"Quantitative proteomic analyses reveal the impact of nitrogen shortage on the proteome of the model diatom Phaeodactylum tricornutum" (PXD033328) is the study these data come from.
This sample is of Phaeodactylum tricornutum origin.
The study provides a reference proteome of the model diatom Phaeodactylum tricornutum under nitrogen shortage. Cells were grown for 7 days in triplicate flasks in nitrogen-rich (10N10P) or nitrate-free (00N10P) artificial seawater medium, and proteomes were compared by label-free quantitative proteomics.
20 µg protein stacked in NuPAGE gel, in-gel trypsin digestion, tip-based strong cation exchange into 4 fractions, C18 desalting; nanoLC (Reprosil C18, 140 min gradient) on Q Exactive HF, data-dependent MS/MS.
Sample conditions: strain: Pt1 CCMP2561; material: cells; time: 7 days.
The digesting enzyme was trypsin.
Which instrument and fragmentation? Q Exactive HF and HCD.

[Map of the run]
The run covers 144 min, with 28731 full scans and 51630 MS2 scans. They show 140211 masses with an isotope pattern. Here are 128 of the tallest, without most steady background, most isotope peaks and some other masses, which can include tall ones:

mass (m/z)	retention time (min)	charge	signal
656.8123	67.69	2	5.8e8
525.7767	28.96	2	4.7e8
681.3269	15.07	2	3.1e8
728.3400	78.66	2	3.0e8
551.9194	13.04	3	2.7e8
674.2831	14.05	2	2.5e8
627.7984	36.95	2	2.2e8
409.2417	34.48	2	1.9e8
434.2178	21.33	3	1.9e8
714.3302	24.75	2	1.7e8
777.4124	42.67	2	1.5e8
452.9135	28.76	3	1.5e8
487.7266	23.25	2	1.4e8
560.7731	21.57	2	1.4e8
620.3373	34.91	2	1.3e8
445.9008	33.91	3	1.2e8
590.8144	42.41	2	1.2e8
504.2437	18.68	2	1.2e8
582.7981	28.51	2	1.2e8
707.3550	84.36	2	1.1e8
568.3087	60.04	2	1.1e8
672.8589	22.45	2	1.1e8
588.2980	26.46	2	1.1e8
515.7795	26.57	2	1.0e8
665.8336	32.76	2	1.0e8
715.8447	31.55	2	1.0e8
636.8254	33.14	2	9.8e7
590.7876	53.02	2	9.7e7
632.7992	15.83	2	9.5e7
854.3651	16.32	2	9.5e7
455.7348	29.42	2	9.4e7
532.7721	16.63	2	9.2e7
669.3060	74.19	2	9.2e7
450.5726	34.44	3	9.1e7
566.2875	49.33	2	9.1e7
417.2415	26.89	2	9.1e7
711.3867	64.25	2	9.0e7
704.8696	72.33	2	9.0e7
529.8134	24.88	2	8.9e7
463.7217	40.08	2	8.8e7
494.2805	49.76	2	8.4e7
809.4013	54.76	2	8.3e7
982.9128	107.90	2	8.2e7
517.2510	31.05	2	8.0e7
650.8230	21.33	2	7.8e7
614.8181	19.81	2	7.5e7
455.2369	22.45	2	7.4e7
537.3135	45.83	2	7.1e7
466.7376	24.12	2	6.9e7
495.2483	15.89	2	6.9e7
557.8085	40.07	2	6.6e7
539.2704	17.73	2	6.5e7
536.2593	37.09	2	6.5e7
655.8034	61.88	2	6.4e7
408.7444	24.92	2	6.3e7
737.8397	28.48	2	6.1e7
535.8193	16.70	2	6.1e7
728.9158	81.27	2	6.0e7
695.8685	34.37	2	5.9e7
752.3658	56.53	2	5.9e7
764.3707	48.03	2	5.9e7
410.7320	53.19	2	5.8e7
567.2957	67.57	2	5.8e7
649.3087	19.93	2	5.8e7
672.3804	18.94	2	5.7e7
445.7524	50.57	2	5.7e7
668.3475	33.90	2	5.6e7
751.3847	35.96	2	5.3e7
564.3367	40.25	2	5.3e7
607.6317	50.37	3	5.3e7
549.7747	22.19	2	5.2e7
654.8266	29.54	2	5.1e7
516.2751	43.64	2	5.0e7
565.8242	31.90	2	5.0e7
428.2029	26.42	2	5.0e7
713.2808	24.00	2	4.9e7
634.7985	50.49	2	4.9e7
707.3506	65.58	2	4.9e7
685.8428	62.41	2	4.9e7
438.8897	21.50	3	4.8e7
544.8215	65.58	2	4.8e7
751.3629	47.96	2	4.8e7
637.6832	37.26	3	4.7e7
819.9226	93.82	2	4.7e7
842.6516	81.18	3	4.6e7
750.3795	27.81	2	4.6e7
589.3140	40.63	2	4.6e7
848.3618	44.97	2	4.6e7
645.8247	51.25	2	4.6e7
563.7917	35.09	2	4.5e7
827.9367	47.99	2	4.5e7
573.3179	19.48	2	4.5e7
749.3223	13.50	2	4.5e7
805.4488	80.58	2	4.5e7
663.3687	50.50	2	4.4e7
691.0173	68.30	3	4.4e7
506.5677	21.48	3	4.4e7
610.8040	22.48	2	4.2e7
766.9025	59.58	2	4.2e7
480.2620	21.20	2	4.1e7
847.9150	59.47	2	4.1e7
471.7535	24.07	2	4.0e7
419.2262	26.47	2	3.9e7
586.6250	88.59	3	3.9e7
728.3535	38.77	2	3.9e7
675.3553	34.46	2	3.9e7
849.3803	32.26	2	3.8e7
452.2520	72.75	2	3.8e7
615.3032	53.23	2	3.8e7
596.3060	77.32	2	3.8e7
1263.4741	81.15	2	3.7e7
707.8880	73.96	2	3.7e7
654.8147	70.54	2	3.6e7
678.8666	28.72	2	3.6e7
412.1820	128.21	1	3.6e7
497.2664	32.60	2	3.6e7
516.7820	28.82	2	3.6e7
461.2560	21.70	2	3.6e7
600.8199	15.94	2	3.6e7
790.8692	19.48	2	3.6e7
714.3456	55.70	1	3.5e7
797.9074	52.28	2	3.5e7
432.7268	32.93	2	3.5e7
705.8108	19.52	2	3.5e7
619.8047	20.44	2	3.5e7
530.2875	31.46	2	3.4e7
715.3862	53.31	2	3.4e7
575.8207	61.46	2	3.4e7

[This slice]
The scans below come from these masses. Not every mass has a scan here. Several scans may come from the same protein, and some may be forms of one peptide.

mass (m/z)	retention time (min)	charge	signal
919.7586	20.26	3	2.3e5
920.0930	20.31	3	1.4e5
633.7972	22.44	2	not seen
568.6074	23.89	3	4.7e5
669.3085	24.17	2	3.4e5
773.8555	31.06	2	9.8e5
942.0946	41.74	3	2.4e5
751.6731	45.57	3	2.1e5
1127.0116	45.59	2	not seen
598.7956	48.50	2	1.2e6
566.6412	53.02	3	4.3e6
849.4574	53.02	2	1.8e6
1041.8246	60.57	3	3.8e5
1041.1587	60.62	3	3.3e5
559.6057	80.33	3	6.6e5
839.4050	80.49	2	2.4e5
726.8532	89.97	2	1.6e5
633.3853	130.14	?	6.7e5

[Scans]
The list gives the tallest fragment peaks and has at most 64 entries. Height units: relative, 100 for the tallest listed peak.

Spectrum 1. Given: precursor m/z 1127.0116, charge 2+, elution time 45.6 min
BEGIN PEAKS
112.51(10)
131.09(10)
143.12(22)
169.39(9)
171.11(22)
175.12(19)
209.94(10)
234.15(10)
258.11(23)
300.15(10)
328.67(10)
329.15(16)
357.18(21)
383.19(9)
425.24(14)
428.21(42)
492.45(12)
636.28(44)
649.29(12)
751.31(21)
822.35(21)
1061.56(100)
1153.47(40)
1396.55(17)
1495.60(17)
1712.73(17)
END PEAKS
What each peak is: 636.28 [y6], 428.21 [b5], 1153.47 [y11], 258.11 [internal ADA], 143.12 [a2], 171.11 [b2], 822.35 [y8], 751.31 [y7], 357.18 [b4], 1396.55 [y13], 300.15 [internal DAL], 234.15 [y2]
Leading candidate: AVADALSEVNETTEADGSEESK as its M+1 isotope
Confidence: 0.90

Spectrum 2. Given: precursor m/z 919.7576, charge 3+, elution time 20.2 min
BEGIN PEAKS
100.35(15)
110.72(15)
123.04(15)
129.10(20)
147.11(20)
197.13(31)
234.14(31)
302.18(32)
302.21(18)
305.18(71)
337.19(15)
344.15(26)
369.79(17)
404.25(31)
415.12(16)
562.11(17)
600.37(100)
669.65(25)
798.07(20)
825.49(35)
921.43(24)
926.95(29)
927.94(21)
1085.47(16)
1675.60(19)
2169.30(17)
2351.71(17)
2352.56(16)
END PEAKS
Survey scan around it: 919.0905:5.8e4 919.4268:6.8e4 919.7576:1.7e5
What each peak is: 600.37 [y6], 305.18 [y3], 825.49 [y9], 197.13 [internal PV], 404.25 [y4], 234.14 [y2], 926.95 [y18++], 129.10 [y1-H2O], 147.11 [y1]
Leading candidate: IDDSDQTQPAEEKDNEDGPAPVVASK as its M+2 isotope
Confidence: 0.90

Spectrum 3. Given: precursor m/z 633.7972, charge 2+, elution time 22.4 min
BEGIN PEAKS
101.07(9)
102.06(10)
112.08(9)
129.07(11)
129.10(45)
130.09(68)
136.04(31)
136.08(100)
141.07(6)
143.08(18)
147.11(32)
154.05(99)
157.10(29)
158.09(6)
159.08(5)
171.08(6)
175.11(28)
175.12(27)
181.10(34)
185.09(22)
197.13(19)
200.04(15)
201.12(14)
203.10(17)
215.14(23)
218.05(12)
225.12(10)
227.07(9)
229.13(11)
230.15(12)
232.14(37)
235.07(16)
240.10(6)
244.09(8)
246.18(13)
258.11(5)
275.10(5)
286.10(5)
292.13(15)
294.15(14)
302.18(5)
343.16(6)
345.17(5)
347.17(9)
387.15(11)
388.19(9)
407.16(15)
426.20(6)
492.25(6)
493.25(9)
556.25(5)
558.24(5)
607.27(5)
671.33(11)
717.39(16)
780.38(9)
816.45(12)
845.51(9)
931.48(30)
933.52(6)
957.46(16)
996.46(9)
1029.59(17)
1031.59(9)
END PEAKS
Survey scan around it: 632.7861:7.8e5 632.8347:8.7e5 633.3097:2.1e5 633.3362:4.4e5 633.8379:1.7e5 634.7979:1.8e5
What each peak is: 136.08 [immonium Y], 130.09 [y1-NH3], 129.10 [y1-H2O], 147.11 [y1], 215.14 [a2], 102.06 [a1], 225.12 [b2-H2O], 780.38 [y7], 101.07 [immonium Q], 607.27 [y5-NH3]
Leading candidate: ELDEGVQGYEK
Confidence: 0.60

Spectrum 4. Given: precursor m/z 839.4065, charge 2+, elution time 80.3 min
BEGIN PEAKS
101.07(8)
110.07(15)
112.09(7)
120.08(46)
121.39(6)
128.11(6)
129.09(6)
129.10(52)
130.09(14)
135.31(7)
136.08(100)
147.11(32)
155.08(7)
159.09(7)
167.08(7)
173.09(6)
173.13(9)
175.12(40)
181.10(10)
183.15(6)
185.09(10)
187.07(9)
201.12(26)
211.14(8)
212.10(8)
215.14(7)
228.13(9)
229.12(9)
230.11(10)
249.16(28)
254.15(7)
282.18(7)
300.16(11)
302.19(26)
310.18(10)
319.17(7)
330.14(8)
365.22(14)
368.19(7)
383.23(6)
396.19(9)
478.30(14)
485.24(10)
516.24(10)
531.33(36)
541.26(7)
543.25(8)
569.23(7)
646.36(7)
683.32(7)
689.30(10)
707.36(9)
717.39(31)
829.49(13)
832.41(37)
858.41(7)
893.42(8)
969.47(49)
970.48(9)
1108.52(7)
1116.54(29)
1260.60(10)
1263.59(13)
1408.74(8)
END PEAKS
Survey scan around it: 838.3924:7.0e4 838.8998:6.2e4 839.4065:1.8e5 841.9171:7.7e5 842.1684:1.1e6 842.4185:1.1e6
What each peak is: 969.47 [y9], 120.08 [immonium F], 175.12 [y1], 832.41 [y8], 531.33 [y5], 717.39 [y7], 1116.54 [y10], 110.07 [immonium H], 1263.59 [y11], 300.16 [b3], 516.24 [b9++], 485.24 [y9++], 187.07 [b2], 396.19 [b4-H2O], 543.25 [b5-H2O], 646.36 [y6], 319.17 [y3], 112.09 [immonium R-NH3]
Leading candidate: EGINFFHDADVLSGR as its M+1 isotope
Confidence: 0.99

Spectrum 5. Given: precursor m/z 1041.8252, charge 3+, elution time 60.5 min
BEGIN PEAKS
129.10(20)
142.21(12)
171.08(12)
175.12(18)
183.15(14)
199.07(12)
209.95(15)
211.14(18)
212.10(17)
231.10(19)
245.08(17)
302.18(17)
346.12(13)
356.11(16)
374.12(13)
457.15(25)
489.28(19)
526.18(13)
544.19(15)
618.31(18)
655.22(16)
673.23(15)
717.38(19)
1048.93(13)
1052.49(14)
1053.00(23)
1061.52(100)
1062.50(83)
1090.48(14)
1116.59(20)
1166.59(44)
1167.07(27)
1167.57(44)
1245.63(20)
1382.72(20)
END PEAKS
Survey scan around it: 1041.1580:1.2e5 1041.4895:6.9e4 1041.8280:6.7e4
What each peak is: 1061.52 [y20++], 1166.59 [y22++], 457.15 [b4-H2O], 1053.00 [y20-NH3++], 1382.72 [y12], 1245.63 [y11], 1116.59 [y10], 231.10 [internal ET], 489.28 [y4], 717.38 [y6], 211.14 [internal PL], 175.12 [y1], 618.31 [y5], 212.10 [internal PN], 245.08 [b2], 356.11 [b3-H2O], 673.23 [b6-H2O], 544.19 [b5-H2O], 1052.49 [y20-H2O++], 183.15 [internal PL-CO], 374.12 [b3], 346.12 [a3]
Leading candidate: EDETSEVPLPNSGPASEHENTALVENISR as its M+2 isotope
Confidence: 0.90

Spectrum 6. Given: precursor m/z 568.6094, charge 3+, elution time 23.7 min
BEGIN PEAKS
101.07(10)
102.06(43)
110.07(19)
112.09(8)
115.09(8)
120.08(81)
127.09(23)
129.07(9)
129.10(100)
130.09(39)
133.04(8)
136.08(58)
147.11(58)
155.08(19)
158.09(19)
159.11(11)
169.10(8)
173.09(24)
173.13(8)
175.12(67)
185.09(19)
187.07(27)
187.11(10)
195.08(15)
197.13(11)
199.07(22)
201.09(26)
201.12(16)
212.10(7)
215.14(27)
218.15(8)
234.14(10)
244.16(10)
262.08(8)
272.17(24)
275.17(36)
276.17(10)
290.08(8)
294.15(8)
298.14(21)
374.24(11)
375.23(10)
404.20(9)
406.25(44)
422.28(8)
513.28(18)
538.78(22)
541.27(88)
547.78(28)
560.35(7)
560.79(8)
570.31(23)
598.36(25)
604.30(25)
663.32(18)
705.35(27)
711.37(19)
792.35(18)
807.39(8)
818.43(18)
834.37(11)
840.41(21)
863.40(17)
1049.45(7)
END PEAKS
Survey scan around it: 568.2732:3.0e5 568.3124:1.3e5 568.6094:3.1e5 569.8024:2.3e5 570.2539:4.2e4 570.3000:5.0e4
What each peak is: 129.10 [y1-H2O], 541.27 [b5], 147.11 [y1], 102.06 [immonium E], 130.09 [y1-NH3], 275.17 [y3], 298.14 [internal PAE], 711.37 [b7], 792.35 [y7], 513.28 [a5], 201.12 [y2-NH3], 374.24 [y4], 133.04 [immonium C(cam)], 112.09 [immonium R-NH3], 218.15 [y2], 1049.45 [y10]
Leading candidate: RSPAEIGEAEC[Carbamidomethyl]EVGAK as its M+1 isotope
Confidence: 0.99

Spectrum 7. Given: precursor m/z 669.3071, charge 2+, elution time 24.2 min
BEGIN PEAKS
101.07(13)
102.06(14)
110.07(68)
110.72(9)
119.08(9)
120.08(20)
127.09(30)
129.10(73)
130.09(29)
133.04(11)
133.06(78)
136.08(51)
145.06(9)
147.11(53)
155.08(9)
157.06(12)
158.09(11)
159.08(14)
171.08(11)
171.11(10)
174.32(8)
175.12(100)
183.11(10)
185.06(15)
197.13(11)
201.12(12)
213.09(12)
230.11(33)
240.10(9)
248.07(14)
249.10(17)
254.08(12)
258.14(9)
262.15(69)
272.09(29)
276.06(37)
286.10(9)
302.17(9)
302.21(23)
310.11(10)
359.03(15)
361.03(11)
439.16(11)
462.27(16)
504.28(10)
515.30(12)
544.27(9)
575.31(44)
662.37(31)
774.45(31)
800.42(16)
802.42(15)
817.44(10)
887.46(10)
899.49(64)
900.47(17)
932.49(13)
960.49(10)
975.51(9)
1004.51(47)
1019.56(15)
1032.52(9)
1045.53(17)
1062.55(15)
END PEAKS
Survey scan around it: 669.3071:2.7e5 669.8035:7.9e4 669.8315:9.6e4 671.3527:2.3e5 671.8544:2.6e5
What each peak is: 175.12 [y1], 262.15 [y2], 575.31 [y5], 276.06 [b2], 230.11 [internal SAA], 1045.53 [y10-NH3], 800.42 [y7-NH3], 1062.55 [y10], 248.07 [a2], 102.06 [immonium E], 158.09 [y1-NH3], 133.04 [immonium C(cam)], 817.44 [y7], 504.28 [y4], 975.51 [y9]
Leading candidate: DC[Carbamidomethyl]SSAAK[Carbamyl]ALESR
Confidence: 0.85

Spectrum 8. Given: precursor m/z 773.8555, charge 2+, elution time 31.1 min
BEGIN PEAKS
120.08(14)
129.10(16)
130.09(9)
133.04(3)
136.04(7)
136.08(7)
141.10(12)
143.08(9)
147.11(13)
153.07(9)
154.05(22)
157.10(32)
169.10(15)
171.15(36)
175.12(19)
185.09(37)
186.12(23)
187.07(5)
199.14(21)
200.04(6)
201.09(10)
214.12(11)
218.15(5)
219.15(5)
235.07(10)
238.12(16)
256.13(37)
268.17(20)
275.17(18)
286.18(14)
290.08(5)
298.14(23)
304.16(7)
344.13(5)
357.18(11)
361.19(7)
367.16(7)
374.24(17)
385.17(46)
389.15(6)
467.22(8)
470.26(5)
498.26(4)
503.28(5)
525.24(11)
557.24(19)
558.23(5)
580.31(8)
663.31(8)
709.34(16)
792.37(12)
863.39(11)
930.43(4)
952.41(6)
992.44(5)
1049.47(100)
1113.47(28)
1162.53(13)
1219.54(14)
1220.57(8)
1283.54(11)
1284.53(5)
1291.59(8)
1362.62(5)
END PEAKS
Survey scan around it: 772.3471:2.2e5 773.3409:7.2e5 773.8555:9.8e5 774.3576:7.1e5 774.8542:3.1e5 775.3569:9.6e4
What each peak is: 1049.47 [y10], 385.17 [b4], 256.13 [b3], 185.09 [b2], 157.10 [a2], 298.14 [internal PAE], 275.17 [y3], 374.24 [y4], 238.12 [b3-H2O], 129.10 [y1-H2O], 169.10 [internal PA], 1162.53 [y11], 147.11 [y1], 141.10 [internal PA-CO], 863.39 [y8], 357.18 [a4], 201.09 [internal AE], 130.09 [y1-NH3], 1291.59 [y12], 663.31 [y6], 367.16 [b4-H2O], 389.15 [internal C[Carbamidomethyl]EV], 187.07 [internal GE], 503.28 [y5], 218.15 [y2], 290.08 [internal EC[Carbamidomethyl]], 470.26 [a5], 992.44 [y9], 1362.62 [y13], 498.26 [b5], 133.04 [immonium C(cam)]
Leading candidate: SPAEIGEAEC[Carbamidomethyl]EVGAK
Confidence: 0.99
Probable second peptide in the scan: VVSM[Oxidation]PC[Carbamidomethyl]M[Oxidation]ELYER, charge 2, m/z 773.34; its peaks: 175.12 [y1], 199.14 [b2], 286.18 [b3], 304.16 [y2], 467.22 [y3], 580.31 [y4], 1113.47 [y8]

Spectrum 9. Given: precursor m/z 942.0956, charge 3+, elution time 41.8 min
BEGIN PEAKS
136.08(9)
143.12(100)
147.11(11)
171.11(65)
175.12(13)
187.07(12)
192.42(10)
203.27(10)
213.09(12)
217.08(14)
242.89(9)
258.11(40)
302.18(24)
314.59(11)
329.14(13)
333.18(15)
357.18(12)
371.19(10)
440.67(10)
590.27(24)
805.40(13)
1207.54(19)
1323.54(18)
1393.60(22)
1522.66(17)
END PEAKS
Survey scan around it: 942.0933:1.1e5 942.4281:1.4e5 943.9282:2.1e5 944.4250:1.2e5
What each peak is: 143.12 [a2], 171.11 [b2], 258.11 [internal ADA], 590.27 [y6], 1393.60 [y14], 1207.54 [y12], 1522.66 [y15], 333.18 [y3], 217.08 [internal SE], 805.40 [y8], 187.07 [internal AD], 357.18 [b4], 147.11 [y1], 371.19 [internal ADAL]
Leading candidate: AVADALSEVNETTEADGSEESKGAEGEK as its M+1 isotope
Confidence: 0.90

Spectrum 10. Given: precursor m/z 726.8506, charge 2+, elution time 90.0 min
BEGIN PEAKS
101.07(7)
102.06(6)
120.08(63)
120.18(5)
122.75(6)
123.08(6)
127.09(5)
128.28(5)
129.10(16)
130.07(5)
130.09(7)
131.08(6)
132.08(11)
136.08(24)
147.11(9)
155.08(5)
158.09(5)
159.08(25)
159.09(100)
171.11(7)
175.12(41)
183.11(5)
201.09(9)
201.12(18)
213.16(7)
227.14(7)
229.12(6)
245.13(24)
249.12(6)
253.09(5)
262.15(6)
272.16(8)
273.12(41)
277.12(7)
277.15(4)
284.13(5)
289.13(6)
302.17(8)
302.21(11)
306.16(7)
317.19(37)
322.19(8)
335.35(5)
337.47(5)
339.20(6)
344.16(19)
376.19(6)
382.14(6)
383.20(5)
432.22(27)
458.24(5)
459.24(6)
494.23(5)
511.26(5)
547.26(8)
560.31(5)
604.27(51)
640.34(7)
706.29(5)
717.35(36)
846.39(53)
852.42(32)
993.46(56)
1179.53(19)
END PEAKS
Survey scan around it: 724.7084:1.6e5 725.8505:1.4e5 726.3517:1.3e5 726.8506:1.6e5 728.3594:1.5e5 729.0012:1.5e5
What each peak is: 159.09 [immonium W], 120.08 [immonium F], 993.46 [y9], 846.39 [y8], 604.27 [y6], 175.12 [y1], 317.19 [y3], 717.35 [y7], 432.22 [y4], 159.08 [b2], 1179.53 [y10], 272.16 [b3], 547.26 [y5], 171.11 [internal GL], 277.12 [internal FE], 102.06 [immonium E], 249.12 [internal FE-CO], 131.08 [a2], 458.24 [b4], 158.09 [y1-NH3]
Leading candidate: TGLWFEIGDDAAR as its M+2 isotope
Confidence: 0.99

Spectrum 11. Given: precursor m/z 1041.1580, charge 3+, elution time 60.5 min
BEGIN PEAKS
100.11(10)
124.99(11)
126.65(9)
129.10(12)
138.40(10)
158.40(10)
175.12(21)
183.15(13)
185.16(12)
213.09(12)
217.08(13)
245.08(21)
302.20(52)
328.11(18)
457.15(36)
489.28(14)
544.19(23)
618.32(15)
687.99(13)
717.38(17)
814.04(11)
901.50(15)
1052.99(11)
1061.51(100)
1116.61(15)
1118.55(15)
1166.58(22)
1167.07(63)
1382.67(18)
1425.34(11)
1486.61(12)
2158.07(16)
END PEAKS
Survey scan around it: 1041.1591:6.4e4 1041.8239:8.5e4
What each peak is: 1061.51 [y20++], 457.15 [b4-H2O], 544.19 [b5-H2O], 1166.58 [y22++], 175.12 [y1], 245.08 [b2], 717.38 [y6], 1116.61 [y10], 901.50 [y8], 618.32 [y5], 489.28 [y4], 217.08 [a2], 1052.99 [y20-NH3++]
Leading candidate: EDETSEVPLPNSGPASEHENTALVENISR
Confidence: 0.90

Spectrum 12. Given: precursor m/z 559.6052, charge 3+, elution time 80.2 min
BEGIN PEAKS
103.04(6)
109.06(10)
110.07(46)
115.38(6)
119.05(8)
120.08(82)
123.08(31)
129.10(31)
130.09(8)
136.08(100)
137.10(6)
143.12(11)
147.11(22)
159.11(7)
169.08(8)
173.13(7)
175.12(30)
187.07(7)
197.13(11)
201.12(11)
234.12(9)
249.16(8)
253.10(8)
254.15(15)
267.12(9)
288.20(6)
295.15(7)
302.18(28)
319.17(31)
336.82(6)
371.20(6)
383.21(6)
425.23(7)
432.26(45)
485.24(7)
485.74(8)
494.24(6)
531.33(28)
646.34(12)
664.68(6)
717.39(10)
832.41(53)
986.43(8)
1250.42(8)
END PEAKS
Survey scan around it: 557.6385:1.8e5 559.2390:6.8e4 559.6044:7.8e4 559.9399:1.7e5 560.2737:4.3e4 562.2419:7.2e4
What each peak is: 120.08 [immonium F], 832.41 [y8], 110.07 [immonium H], 432.26 [y4], 319.17 [y3], 175.12 [y1], 531.33 [y5], 646.34 [y6], 201.12 [internal LS], 717.39 [y7], 485.74 [y9++ isotope], 187.07 [b2], 485.24 [y9++], 173.13 [internal LS-CO]
Leading candidate: EGINFFHDADVLSGR
Confidence: 0.99

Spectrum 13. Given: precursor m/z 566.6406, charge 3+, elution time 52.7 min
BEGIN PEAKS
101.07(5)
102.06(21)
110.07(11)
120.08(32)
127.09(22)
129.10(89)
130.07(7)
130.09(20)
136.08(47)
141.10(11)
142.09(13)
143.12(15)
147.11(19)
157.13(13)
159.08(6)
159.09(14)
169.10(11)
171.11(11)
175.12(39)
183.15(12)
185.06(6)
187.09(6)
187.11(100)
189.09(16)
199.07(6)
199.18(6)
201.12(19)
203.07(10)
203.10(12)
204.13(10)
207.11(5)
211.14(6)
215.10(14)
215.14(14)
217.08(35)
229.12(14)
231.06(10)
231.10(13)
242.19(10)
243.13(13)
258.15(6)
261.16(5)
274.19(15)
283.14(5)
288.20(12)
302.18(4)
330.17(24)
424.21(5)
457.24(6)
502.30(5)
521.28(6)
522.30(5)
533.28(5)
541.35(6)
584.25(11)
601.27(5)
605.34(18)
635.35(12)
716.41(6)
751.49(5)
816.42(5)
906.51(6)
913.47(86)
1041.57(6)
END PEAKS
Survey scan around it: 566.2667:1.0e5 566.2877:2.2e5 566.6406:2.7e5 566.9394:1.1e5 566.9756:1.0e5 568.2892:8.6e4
What each peak is: 187.11 [a2], 913.47 [y8], 175.12 [y1], 330.17 [internal SEI], 102.06 [immonium E], 274.19 [y2], 215.10 [b2], 243.13 [y4-NH3++], 1041.57 [y9], 521.28 [y9++], 457.24 [y8++], 283.14 [internal PGQ], 101.07 [immonium Q], 816.42 [y7], 502.30 [y4]
Leading candidate: DVSEILKPGQEVEVR
Confidence: 0.99

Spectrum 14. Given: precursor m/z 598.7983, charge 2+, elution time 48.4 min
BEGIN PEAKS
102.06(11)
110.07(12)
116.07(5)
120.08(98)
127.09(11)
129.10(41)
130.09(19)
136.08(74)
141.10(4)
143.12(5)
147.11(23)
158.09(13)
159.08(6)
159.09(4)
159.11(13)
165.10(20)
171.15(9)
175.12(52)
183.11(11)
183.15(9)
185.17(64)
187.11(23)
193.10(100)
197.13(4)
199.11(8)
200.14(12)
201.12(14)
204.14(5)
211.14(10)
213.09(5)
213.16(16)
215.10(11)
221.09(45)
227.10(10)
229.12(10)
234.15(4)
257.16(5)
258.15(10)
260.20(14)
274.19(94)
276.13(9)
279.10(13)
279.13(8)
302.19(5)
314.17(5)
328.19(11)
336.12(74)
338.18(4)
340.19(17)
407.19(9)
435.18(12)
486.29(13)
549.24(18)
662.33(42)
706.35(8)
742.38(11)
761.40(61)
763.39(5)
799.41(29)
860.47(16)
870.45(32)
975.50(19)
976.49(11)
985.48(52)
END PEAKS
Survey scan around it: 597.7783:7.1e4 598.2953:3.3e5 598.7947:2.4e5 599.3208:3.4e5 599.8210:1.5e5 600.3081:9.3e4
What each peak is: 193.10 [a2], 274.19 [y2], 336.12 [b3], 136.08 [immonium Y], 185.17 [internal VI-CO], 761.40 [y6], 175.12 [y1], 221.09 [b2], 662.33 [y5], 187.11 [internal DV-CO], 975.50 [y8], 549.24 [y4], 860.47 [y7], 213.16 [internal VI], 158.09 [y1-NH3], 279.10 [internal YD], 435.18 [b4], 215.10 [internal DV], 407.19 [a4], 257.16 [y2-NH3], 314.17 [internal DVV]
Leading candidate: GYDVVIC[Carbamidomethyl]DVR as its M+1 isotope
Confidence: 0.90

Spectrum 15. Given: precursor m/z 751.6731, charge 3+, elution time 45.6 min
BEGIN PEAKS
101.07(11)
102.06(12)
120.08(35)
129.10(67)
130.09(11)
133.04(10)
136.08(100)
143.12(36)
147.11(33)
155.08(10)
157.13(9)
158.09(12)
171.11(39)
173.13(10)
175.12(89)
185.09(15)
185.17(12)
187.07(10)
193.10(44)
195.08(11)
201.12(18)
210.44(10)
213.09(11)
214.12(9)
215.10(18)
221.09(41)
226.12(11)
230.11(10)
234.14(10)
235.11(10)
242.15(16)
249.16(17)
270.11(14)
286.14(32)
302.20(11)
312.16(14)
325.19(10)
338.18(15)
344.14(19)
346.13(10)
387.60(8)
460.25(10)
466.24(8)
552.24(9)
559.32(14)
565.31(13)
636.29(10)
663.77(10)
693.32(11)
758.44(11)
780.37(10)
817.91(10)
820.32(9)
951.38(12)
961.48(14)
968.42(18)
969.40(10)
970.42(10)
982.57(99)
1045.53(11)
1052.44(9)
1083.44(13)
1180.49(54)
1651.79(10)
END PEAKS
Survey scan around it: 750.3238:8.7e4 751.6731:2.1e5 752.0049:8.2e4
What each peak is: 129.10 [y1-H2O], 171.11 [b2], 143.12 [a2], 147.11 [y1], 242.15 [b3], 951.38 [y9], 102.06 [immonium E], 130.09 [y1-NH3], 636.29 [y6], 234.14 [y2], 1052.44 [y10]
Leading candidate: AVADALSEVNETTEADGSEESK as its M+1 isotope
Confidence: 0.85

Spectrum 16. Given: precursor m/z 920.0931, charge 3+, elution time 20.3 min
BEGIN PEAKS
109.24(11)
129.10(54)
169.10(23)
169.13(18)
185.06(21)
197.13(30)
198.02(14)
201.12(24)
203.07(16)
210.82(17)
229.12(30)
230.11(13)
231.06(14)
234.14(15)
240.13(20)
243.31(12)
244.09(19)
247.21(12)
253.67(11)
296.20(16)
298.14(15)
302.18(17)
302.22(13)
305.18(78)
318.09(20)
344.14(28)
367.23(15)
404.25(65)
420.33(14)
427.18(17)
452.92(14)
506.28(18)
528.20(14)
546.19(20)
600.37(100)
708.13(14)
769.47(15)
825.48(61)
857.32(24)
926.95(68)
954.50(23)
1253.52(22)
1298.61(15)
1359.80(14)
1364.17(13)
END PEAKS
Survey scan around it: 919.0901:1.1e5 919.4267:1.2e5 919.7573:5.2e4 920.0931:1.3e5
What each peak is: 600.37 [y6], 305.18 [y3], 926.95 [y18++], 404.25 [y4], 825.48 [y9], 129.10 [y1-H2O], 197.13 [internal PV], 229.12 [b2], 344.14 [b3], 201.12 [a2], 169.10 [internal PA], 185.06 [internal DS-H2O], 318.09 [internal DDS], 546.19 [b5], 244.09 [internal DQ], 169.13 [internal PV-CO], 427.18 [internal PAEE], 203.07 [internal DS], 296.20 [internal PVV], 234.14 [y2], 367.23 [internal APVV], 1298.61 [y13], 298.14 [internal PAE], 230.11 [internal QT]
Leading candidate: IDDSDQTQPAEEKDNEDGPAPVVASK as its M+3 isotope
Confidence: 0.90

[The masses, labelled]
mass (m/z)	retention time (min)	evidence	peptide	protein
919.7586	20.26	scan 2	IDDSDQTQPAEEKDNEDGPAPVVASK as its M+2 isotope	DUF6824 domain-containing protein (A0A8J9SGQ0)
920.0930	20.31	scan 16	IDDSDQTQPAEEKDNEDGPAPVVASK as its M+3 isotope	DUF6824 domain-containing protein (A0A8J9SGQ0)
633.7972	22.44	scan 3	ELDEGVQGYEK (uncertain)	Uncharacterized protein (B7FW30), if the peptide is right
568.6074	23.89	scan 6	RSPAEIGEAEC[Carbamidomethyl]EVGAK as its M+1 isotope	DUF6824 domain-containing protein (A0A8J9SGQ0)
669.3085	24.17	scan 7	DC[Carbamidomethyl]SSAAK[Carbamyl]ALESR	Uncharacterized protein (B7FW30)
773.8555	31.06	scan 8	SPAEIGEAEC[Carbamidomethyl]EVGAK	DUF6824 domain-containing protein (A0A8J9SGQ0)
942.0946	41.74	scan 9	AVADALSEVNETTEADGSEESKGAEGEK as its M+1 isotope	DUF6824 domain-containing protein (A0A8J9SGQ0)
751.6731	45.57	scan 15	AVADALSEVNETTEADGSEESK as its M+1 isotope	DUF6824 domain-containing protein (A0A8J9SGQ0)
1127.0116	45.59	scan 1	AVADALSEVNETTEADGSEESK as its M+1 isotope	DUF6824 domain-containing protein (A0A8J9SGQ0)
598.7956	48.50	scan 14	GYDVVIC[Carbamidomethyl]DVR as its M+1 isotope	Uncharacterized protein (B7FW30)
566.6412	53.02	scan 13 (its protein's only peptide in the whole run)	DVSEILKPGQEVEVR	S1 motif domain-containing protein (A0A8J9SEV9) (rests on one peptide)
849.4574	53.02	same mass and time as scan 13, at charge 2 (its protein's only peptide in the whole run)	DVSEILKPGQEVEVR	S1 motif domain-containing protein (A0A8J9SEV9) (rests on one peptide)
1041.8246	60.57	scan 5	EDETSEVPLPNSGPASEHENTALVENISR as its M+2 isotope	DUF6824 domain-containing protein (A0A8J9SGQ0)
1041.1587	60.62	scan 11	EDETSEVPLPNSGPASEHENTALVENISR	DUF6824 domain-containing protein (A0A8J9SGQ0)
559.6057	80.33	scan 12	EGINFFHDADVLSGR	DUF6824 domain-containing protein (A0A8J9SGQ0)
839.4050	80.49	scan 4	EGINFFHDADVLSGR as its M+1 isotope	DUF6824 domain-containing protein (A0A8J9SGQ0)
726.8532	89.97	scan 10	TGLWFEIGDDAAR as its M+2 isotope	DUF6824 domain-containing protein (A0A8J9SGQ0)
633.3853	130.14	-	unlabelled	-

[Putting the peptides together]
- Scans 1, 2, 4, 5, 6, 8, 9, 10, 11, 12, 15 and 16: 8 peptides of DUF6824 domain-containing protein (PTTT1_LOCUS44159, A0A8J9SGQ0). These scans cover residues 15-43, 52-79, 83-98, 102-142 and 199-211 of its 320 residues.
- Scans 7 and 14: 2 peptides of Uncharacterized protein (PHATRDRAFT_44908, B7FW30). These scans cover residues 609-630 of its 877 residues. Scan 3 may belong here too.